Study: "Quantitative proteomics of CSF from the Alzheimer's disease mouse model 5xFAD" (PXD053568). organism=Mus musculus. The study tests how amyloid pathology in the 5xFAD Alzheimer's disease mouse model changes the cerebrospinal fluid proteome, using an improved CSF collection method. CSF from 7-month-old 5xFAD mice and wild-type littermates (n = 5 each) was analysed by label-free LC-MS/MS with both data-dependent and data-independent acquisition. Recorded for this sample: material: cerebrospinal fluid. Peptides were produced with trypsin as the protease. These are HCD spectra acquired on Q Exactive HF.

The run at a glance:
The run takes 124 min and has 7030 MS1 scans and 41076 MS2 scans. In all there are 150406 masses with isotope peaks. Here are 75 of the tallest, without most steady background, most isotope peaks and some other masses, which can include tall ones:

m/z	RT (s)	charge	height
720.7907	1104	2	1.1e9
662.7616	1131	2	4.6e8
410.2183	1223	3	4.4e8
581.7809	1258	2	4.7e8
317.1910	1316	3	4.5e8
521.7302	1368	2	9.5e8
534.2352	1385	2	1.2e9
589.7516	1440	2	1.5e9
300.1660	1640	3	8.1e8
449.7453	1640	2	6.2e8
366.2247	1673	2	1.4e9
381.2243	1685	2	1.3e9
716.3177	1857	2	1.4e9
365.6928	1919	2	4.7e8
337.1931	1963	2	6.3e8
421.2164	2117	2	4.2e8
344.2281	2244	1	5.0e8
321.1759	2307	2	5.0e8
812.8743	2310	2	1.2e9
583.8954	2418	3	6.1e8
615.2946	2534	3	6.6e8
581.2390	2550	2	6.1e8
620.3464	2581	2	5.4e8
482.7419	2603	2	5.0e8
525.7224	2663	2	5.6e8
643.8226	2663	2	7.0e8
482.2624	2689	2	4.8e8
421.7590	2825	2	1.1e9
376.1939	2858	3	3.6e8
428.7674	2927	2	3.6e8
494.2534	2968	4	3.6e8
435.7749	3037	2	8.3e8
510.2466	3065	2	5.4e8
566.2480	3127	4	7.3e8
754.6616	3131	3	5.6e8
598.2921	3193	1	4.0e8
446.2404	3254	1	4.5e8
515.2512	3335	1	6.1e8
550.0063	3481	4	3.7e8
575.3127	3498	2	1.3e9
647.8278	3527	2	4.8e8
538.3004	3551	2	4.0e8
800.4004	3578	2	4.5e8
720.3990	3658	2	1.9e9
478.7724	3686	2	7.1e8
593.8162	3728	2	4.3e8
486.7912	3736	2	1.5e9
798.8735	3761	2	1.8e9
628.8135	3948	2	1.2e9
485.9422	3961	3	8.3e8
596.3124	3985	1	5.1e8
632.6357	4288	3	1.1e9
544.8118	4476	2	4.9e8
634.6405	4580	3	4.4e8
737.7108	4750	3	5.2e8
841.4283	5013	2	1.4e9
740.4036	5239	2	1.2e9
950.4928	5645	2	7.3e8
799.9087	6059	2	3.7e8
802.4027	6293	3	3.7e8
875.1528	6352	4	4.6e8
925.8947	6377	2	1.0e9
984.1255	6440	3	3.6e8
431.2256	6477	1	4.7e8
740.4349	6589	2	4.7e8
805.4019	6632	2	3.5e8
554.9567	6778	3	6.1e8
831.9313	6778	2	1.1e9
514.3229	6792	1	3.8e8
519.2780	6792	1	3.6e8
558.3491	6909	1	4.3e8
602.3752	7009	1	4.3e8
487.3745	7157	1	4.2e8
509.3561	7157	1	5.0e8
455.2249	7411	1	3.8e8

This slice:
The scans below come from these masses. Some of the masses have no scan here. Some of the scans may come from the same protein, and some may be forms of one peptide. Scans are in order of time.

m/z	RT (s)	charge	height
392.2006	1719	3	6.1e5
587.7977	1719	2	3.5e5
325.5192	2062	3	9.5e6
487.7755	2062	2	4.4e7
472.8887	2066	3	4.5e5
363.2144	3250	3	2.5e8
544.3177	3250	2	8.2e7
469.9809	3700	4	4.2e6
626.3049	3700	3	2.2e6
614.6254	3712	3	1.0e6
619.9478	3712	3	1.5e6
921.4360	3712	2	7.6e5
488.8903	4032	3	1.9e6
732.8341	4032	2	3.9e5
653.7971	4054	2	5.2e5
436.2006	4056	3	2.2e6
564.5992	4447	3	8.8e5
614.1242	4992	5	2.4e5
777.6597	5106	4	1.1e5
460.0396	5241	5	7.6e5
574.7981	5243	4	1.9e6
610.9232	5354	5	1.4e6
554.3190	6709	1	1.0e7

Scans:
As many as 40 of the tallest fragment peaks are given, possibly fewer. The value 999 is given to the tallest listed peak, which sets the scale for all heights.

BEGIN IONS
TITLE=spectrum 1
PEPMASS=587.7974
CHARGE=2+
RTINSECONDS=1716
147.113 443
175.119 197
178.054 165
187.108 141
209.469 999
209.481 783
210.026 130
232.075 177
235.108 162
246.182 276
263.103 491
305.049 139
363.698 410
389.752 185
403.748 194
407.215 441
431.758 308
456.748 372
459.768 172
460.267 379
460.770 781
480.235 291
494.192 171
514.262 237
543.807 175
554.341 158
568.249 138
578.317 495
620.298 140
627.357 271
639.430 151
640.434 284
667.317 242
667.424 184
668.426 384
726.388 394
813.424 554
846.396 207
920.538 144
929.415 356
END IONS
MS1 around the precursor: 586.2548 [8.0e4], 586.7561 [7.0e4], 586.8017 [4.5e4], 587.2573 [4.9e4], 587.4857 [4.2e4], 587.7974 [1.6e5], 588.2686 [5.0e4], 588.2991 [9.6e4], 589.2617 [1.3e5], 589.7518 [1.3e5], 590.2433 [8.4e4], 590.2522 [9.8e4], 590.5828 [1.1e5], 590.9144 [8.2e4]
ID: FDVSHGSAQVK
Chance of being right: 99%
Competing matches: -
Peaks accounted for:
147.113: y1
235.108: a2
246.182: y2
263.103: b2
363.698: y7++
407.215: y8++
456.748: y9++
514.262: y10++
568.249: b5-H2O
726.388: y7
813.424: y8
929.415: b9

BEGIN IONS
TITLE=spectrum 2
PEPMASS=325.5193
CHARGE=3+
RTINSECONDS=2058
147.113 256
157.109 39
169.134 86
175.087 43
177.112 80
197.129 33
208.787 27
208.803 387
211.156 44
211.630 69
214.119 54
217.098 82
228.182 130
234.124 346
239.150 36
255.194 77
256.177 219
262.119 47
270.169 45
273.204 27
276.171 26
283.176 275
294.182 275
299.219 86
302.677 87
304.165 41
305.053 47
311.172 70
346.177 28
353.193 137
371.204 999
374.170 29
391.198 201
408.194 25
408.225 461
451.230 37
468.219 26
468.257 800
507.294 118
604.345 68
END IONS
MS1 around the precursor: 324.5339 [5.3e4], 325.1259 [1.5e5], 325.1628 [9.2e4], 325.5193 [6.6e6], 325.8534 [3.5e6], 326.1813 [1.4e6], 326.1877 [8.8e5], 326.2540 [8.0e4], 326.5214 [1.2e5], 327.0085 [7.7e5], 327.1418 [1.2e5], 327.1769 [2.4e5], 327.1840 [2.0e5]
ID: RVDPVNFK
Chance of being right: 99%
Competing matches: -
Peaks accounted for:
147.113: y1
169.134: int. PV-CO
197.129: int. PV
214.119: int. VN
228.182: a2
234.124: int. NF-CO
239.150: b2-NH3
256.177: b2
262.119: int. NF
276.171: y2-H2O
294.182: y2
302.677: y5++
311.172: int. PVN
353.193: b3-H2O
371.204: b3
391.198: y3-NH3
408.225: y3
451.230: b4-NH3
468.257: b4
507.294: y4
604.345: y5

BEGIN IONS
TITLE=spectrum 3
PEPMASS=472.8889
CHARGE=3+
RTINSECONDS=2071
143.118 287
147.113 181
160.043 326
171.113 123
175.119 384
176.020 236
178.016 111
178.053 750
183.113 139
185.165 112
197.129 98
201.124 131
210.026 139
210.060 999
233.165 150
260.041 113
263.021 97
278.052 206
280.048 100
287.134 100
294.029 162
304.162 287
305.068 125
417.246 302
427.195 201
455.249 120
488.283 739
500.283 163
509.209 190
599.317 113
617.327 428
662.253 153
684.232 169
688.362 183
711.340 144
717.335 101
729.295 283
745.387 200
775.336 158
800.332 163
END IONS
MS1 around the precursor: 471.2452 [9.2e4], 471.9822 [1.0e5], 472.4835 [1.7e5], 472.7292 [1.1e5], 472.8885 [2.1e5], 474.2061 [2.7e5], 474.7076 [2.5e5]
ID: GGHGAEYGAEALER
Chance of being right: 99%
Competing matches: -
Peaks accounted for:
175.119: y1
287.134: y2-NH3
304.162: y2
417.246: y3
488.283: y4
509.209: b6
599.317: y5-H2O
617.327: y5
688.362: y6
729.295: b8
745.387: y7
800.332: b9

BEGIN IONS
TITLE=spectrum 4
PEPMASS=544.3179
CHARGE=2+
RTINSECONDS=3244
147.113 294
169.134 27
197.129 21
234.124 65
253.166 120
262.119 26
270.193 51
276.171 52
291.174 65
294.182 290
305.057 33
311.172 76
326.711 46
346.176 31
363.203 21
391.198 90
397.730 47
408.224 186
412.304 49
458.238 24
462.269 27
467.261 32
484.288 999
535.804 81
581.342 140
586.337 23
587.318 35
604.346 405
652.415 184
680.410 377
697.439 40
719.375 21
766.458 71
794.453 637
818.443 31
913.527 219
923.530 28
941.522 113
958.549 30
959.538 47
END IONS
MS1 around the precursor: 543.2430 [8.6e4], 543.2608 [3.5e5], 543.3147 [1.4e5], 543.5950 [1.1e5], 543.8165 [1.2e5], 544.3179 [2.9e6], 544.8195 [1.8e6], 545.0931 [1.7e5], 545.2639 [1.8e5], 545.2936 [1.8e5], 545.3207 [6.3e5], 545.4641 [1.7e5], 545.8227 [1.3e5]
Relative to scan 2, this peptide measures about 113.09 Da heavier. The peaks in common include scan 2's y1, y2, y3 and y5. Shifted by that mass: that scan's b3 to 484.288 (b4 here), b4 to 581.342 (b5 here).
ID: LRVDPVNFK
Chance of being right: 99%
Competing matches: -
Peaks accounted for:
147.113: y1
169.134: int. PV-CO
197.129: int. PV
234.124: int. NF-CO
253.166: b2-NH3
262.119: int. NF
270.193: b2
276.171: y2-H2O
291.174: b5++
294.182: y2
311.172: int. PVN
391.198: y3-NH3
397.730: b7++
408.224: y3
458.238: int. PVNF
467.261: b4-NH3
484.288: b4
535.804: parent-NH3++
581.342: b5
587.318: y5-NH3
604.346: y5
652.415: a6
680.410: b6
719.375: y6
766.458: a7
794.453: b7
818.443: y7
913.527: a8
941.522: b8

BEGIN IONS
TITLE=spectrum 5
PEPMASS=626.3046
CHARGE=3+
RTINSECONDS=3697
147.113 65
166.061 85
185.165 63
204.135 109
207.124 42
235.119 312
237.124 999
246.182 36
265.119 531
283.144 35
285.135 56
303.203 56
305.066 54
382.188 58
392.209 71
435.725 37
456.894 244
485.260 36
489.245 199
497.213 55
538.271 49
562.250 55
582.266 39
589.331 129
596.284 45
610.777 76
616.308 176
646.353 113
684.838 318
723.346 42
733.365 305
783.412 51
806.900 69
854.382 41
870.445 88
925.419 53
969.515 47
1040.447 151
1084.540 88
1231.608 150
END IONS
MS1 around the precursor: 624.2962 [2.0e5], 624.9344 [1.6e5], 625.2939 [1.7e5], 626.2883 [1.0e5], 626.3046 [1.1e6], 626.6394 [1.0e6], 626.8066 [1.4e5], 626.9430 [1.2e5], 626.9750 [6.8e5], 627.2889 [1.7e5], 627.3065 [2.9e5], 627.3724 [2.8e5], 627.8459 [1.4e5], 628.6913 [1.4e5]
ID: TYFPHFDVSHGSAQVKG
Chance of being right: 99%
Competing matches: -
Peaks accounted for:
204.135: y2
207.124: int. PH-CO
235.119: int. PH
237.124: a2
265.119: b2
285.135: int. HF
303.203: y3
382.188: int. FPH
392.209: y8++
435.725: y9++
485.260: y10++
489.245: y14+++
497.213: int. PHFD
538.271: y15+++
589.331: y6
596.284: int. PHFDV
616.308: y12++
646.353: y7
684.838: y13++
733.365: y14++
783.412: y8
806.900: y15++
870.445: y9
969.515: y10
1084.540: y11
1231.608: y12

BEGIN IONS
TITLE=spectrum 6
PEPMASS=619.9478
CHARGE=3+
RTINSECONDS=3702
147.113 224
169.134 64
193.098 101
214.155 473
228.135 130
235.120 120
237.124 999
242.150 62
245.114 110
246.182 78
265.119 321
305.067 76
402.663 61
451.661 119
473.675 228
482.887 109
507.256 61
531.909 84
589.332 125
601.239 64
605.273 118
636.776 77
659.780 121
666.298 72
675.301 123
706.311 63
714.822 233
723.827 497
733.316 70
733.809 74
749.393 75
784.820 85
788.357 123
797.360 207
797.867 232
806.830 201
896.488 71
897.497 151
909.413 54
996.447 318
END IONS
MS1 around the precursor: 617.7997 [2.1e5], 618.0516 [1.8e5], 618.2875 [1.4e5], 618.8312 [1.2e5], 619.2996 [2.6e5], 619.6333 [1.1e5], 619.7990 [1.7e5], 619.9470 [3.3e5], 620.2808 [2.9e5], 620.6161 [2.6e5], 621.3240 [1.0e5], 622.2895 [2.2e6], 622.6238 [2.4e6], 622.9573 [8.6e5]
ID: TYFPHFDVSHGSAQVK plus a calcium ion in place of two protons (+37.947 Da), site not determined
Chance of being right: 40%
Competing matches: -
Peaks accounted for:
147.113: y1
228.135: int. QV
235.120: int. PH
237.124: a2
246.182: y2
265.119: b2
473.675: b7++
482.887: y13+++
531.909: y14+++
589.332: y6
666.298: y12-H2O++
675.301: y12++
714.822: y13-H2O++
723.827: y13++
788.357: y14-H2O++
797.360: y14++
797.867: y14++ 13C
806.830: b14++

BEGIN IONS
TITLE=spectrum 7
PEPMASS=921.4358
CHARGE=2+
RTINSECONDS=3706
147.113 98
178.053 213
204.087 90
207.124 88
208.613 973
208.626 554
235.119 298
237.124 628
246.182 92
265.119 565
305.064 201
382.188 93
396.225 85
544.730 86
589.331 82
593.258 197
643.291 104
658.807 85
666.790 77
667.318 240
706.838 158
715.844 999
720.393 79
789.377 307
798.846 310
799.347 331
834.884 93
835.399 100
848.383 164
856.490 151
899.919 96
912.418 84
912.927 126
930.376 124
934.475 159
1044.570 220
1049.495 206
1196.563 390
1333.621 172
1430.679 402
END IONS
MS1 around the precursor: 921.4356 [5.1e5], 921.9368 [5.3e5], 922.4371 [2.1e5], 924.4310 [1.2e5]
Against scan 5, the neutral mass is about 35.03 Da lighter. The peaks in common include scan 5's b2. Shifted by that mass, divided by the ion's charge: scan 5's y11 to 1049.495 (y10 here), y12 to 1196.563 (y11 here), y13++ to 667.318 (y12++ here), y14++ to 715.844 (y13++ here), y15++ to 789.377 (y14++ here).
ID: TYFPHFDVSHGSAQVK + a sodium ion in place of a proton (+21.982 Da) (site open)
Chance of being right: 90%
Competing matches: -
Peaks accounted for:
147.113: y1
207.124: int. PH-CO
235.119: int. PH
237.124: a2
246.182: y2
265.119: b2
382.188: int. FPH
589.331: y6
658.807: y12-NH3++
667.318: y12++
706.838: y13-H2O++
715.844: y13++
789.377: y14++
798.846: b14++
799.347: b14++ 13C
848.383: b15++
912.927: parent-NH3++
930.376: b7
1049.495: y10
1196.563: y11
1333.621: y12
1430.679: y13

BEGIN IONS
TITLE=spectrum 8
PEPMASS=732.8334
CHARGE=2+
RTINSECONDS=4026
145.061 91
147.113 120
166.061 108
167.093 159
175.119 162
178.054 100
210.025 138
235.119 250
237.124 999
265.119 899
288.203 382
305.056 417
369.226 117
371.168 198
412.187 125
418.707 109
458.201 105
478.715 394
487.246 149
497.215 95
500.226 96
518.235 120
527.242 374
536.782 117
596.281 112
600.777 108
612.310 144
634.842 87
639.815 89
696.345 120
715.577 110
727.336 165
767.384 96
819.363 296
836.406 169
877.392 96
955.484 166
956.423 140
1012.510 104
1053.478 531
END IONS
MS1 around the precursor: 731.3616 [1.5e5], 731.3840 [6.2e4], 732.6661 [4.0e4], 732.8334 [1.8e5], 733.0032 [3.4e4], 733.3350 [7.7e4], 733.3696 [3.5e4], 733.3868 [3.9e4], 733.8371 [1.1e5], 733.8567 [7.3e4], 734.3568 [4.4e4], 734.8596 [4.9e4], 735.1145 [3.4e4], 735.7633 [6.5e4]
Relative to scan 5, this peptide measures about 412.24 Da lighter. The peaks in common include that scan's b2. Moved by the same mass, divided by the ion's charge: scan 5's y8 to 371.168 (y4 here), y9 to 458.201 (y5 here), y12 to 819.363 (y8 here), y13++ to 478.715 (y9++ here), y14++ to 527.242 (y10++ here).
ID: TYFPHFDVSHGSA
Chance of being right: 99%
Competing matches: -
Peaks accounted for:
145.061: int. GS
235.119: int. PH
237.124: a2
265.119: b2
371.168: y4
412.187: b3
458.201: y5
478.715: y9++
497.215: int. PHFD
518.235: y10-H2O++
527.242: y10++
596.281: int. PHFDV
600.777: y11++
819.363: y8
956.423: y9
1053.478: y10

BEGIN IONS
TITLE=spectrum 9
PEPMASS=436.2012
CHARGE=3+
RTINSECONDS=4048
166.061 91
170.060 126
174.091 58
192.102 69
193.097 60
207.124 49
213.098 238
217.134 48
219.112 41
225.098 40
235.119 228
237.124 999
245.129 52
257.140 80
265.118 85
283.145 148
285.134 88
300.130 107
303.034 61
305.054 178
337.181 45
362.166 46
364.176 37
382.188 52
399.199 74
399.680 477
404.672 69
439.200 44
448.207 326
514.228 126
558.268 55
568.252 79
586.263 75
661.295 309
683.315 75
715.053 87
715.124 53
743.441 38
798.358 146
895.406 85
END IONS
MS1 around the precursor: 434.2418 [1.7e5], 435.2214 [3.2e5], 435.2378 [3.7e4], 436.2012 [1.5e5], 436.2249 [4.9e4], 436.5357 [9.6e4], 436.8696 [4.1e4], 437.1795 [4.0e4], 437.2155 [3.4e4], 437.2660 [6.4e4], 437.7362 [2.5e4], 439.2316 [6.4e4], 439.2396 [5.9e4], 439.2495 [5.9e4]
Relative to scan 8, the neutral mass is about 158.07 Da lighter. The peaks in common include scan 8's b2. Shifted by that mass, divided by the ion's charge: scan 8's y4 to 213.098 (y2 here), y5 to 300.130 (y3 here), y8 to 661.295 (y6 here), y9 to 798.358 (y7 here), y9++ to 399.680 (y7++ here).
ID: TYFPHFDVSHG
Chance of being right: 99%
Competing matches: -
Peaks accounted for:
207.124: int. PH-CO
213.098: y2
217.134: int. FP-CO
225.098: int. SH
235.119: int. PH
237.124: a2
245.129: int. FP
257.140: int. HF-CO
265.118: b2
285.134: int. HF
300.130: y3
382.188: int. FPH
399.199: y4
399.680: y7++
439.200: y8-H2O++
448.207: y8++
514.228: y5
661.295: y6
683.315: int. PHFDVS
798.358: y7
895.406: y8

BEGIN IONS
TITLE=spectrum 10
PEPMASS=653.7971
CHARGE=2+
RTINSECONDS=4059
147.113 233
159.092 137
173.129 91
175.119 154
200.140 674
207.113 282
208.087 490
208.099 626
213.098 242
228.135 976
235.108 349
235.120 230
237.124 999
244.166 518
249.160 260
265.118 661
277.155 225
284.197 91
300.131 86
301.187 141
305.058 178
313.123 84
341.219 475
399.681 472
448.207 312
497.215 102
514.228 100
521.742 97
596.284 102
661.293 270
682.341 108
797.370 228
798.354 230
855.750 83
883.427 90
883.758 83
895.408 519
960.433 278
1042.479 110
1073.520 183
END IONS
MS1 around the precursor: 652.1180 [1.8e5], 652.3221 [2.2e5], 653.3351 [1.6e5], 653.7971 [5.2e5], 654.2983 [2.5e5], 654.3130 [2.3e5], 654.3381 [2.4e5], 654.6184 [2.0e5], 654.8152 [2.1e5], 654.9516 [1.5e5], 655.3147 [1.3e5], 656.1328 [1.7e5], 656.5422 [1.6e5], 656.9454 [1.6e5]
Same neutral mass as scan 9, at another charge and at about the same time. The peaks in common include that scan's y2, y3, y5, y6, y7, y7++, y8 and y8++.
ID: TYFPHFDVSHG
Chance of being right: 99%
Competing matches: -
Peaks accounted for:
213.098: y2
237.124: a2
265.118: b2
300.131: y3
399.681: y7++
448.207: y8++
497.215: int. PHFD
514.228: y5
521.742: y9++
596.284: int. PHFDV
661.293: y6
798.354: y7
895.408: y8
1042.479: y9

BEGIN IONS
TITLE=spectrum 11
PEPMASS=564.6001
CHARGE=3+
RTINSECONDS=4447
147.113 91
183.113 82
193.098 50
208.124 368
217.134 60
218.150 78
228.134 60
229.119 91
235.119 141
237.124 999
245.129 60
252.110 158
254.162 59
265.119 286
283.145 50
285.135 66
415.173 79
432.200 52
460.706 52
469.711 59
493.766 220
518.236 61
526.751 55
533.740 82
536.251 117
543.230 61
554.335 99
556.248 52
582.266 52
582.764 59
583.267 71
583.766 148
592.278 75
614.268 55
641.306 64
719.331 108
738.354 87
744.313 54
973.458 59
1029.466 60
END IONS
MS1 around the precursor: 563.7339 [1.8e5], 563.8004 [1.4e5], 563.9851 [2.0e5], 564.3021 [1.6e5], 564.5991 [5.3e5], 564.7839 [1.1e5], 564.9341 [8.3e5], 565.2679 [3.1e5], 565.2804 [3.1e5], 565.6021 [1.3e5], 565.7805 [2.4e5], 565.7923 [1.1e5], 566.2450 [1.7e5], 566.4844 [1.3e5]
ID: TYFPHFDVSHGSAQV
Chance of being right: 60%
Competing matches: -
Peaks accounted for:
228.134: y2-H2O
229.119: y2-NH3
237.124: a2
265.119: b2
583.267: y11-H2O++
583.766: y11-NH3++
592.278: y11++
1029.466: y10-NH3

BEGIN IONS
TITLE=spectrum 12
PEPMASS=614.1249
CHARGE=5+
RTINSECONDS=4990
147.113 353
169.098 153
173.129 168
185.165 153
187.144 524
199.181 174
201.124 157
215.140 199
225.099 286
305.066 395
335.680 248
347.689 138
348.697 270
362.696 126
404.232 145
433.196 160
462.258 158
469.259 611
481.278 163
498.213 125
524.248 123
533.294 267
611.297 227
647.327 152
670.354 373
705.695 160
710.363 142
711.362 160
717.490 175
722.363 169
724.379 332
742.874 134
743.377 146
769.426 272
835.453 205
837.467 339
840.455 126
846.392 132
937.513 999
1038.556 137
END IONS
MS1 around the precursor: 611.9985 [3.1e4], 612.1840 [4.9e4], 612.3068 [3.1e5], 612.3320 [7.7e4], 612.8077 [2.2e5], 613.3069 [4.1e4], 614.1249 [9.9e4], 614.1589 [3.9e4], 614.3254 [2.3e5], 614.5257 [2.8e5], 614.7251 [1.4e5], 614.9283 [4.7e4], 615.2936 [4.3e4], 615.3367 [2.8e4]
ID: LLSHC(cam)LLVTLASHHP(ox)ADFTPAVHASLDK
Chance of being right: 35%
Competing matches: -
Peaks accounted for:
147.113: y1
169.098: int. PA
173.129: int. LS-CO
187.144: int. TL-CO
199.181: a2
201.124: int. LS
215.140: int. TL
225.099: int. SH
335.680: y6++
362.696: b6++
433.196: int. ASHH
462.258: y4
469.259: y9++
498.213: int. LSHC(cam)
533.294: y5
611.297: b5
670.354: y6
724.379: b6
742.874: y14++
743.377: y14++ 13C
769.426: y7
837.467: b7
840.455: y8
937.513: y9
1038.556: y10

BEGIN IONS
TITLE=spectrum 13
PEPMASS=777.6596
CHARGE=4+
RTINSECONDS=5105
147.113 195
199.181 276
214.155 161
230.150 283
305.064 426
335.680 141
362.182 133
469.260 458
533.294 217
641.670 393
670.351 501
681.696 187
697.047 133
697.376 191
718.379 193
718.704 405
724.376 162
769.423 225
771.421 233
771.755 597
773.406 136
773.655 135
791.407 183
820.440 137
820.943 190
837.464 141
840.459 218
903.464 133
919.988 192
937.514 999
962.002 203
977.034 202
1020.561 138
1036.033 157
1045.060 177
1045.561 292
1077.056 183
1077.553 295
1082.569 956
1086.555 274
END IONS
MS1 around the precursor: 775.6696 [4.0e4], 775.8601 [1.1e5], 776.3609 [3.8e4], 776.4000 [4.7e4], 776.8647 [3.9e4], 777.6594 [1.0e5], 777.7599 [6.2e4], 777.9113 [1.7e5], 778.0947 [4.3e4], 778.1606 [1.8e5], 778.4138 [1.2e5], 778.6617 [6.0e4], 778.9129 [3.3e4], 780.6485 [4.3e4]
ID: LLSHC(cam)LLVTLASH(cam)HPADFTPAVHASLDK
Chance of being right: 20%
Competing matches: LLSHC(cam)LLVTLASHH(cam)PADFTPAVHASLDK, 20%
The doubt is over which residue is modified.
Peaks accounted for (top candidate):
147.113: y1
199.181: a2
335.680: y6++
469.260: y9++
533.294: y5
641.670: b17+++
670.351: y6
724.376: b6
769.423: y7
773.406: parent-NH3++++
773.655: parent-NH3++++ 13C
820.440: b14++
820.943: b14++ 13C
837.464: b7
840.459: y8
937.514: y9
962.002: b17++
1020.561: y10-H2O
1036.033: y19++
1077.056: b19-H2O++
1077.553: y20-H2O++
1086.555: y20++

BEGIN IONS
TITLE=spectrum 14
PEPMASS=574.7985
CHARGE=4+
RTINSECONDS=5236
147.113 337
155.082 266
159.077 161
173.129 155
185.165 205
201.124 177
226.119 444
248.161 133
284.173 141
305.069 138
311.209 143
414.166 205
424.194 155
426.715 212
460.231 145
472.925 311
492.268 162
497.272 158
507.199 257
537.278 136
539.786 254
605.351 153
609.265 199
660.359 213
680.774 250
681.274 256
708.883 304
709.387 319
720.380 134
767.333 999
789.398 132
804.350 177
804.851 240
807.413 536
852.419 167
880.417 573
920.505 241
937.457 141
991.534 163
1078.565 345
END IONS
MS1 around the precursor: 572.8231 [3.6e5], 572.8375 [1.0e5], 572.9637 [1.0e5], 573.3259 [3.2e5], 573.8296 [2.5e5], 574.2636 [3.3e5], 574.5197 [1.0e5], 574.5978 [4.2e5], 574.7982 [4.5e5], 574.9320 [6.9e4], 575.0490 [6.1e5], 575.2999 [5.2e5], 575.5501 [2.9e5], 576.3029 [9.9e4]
ID: SAAGHLDDLPGALSALSDLHAHK
Chance of being right: 99%
Competing matches: -
Peaks accounted for:
147.113: y1
155.082: int. PG
159.077: b2
173.129: int. LS-CO
201.124: int. LS
226.119: int. PGA
284.173: y2
424.194: b5
472.925: y14+++
492.268: y4
497.272: int. PGALSA
537.278: b6
539.786: y10++
605.351: y5
660.359: y13++
708.883: y14++
709.387: y14++ 13C
720.380: y6
767.333: b8
789.398: y7-H2O
807.413: y7
852.419: a9
880.417: b9
991.534: y9
1078.565: y10

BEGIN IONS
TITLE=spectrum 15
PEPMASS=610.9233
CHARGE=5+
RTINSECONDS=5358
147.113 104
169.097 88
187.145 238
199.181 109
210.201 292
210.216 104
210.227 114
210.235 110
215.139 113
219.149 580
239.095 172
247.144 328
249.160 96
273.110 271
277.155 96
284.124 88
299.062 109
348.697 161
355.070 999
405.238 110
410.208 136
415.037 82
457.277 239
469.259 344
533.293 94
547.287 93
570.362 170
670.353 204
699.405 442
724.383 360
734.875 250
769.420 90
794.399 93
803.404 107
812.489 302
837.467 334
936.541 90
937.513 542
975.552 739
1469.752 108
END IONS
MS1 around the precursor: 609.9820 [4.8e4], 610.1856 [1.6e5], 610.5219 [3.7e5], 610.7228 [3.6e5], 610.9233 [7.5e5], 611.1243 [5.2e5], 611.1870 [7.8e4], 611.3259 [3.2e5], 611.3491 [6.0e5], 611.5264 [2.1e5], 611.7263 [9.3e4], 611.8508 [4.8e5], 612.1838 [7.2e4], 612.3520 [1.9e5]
ID: LLSHC(cam)LLVTLASHHPADFTPAVHASLDK
Chance of being right: 90%
Competing matches: -
Peaks accounted for:
147.113: y1
199.181: a2
284.124: int. PAD
469.259: y9++
533.293: y5
670.353: y6
724.383: b6
734.875: y14++
769.420: y7
794.399: y15-H2O++
803.404: y15++
837.467: b7
936.541: b8
937.513: y9
Likely co-fragmented peptide: FVYLELPAAAK, 2+, precursor 611.35. Ions: b2 247.144, b3 410.208, y5 457.277, y6 570.362, y7 699.405, y8 812.489, y9 975.552

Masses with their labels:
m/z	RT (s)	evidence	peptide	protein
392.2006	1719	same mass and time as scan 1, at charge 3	FDVSHGSAQVK	Hba (or a close relative)
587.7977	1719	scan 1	FDVSHGSAQVK	Hba (or a close relative)
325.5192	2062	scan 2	RVDPVNFK	Hba (or a close relative)
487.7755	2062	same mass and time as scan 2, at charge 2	RVDPVNFK	Hba (or a close relative)
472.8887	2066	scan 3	GGHGAEYGAEALER	Hba (or a close relative)
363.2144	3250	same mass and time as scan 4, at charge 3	LRVDPVNFK	Hba (or a close relative)
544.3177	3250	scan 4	LRVDPVNFK	Hba (or a close relative)
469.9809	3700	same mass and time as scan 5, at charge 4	TYFPHFDVSHGSAQVKG	Hba (or a close relative)
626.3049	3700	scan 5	TYFPHFDVSHGSAQVKG	Hba (or a close relative)
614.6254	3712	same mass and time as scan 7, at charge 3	TYFPHFDVSHGSAQVK, carrying a sodium ion in place of a proton (+21.982 Da) at an undetermined site	Hba (or a close relative)
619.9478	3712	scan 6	TYFPHFDVSHGSAQVK and a calcium ion in place of two protons (+37.947 Da), position not fixed by the fragments (only a guess)	Hba (or a close relative), if the peptide is right
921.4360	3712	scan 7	TYFPHFDVSHGSAQVK and a sodium ion in place of a proton (+21.982 Da), position not fixed by the fragments	Hba (or a close relative)
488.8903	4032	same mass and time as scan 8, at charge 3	TYFPHFDVSHGSA	Hba (or a close relative)
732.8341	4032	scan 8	TYFPHFDVSHGSA	Hba (or a close relative)
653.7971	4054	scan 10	TYFPHFDVSHG	Hba (or a close relative)
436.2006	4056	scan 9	TYFPHFDVSHG	Hba (or a close relative)
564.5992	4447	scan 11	TYFPHFDVSHGSAQV (uncertain)	Hba (or a close relative), if the peptide is right
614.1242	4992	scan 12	LLSHC(cam)LLVTLASHHP(ox)ADFTPAVHASLDK (only a guess)	Hba (or a close relative), if the peptide is right
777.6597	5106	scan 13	LLSHC(cam)LLVTLASH(cam)HPADFTPAVHASLDK (only a guess)	Hba (or a close relative), if the peptide is right
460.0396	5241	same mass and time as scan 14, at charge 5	SAAGHLDDLPGALSALSDLHAHK	Hba (or a close relative)
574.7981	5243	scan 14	SAAGHLDDLPGALSALSDLHAHK	Hba (or a close relative)
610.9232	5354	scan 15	LLSHC(cam)LLVTLASHHPADFTPAVHASLDK	Hba (or a close relative)
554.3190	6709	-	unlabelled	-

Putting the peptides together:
- Scans 1, 2, 3, 4, 5, 7, 8, 9, 10, 14 and 15: 10 peptides of Hemoglobin subunit alpha (Hba, P01942). These scans cover residues 19-32, 42-58 and 69-128 of its 142 residues. 2 of the peptides could also come from a close relative. Scans 6, 11, 12 and 13 may belong here too.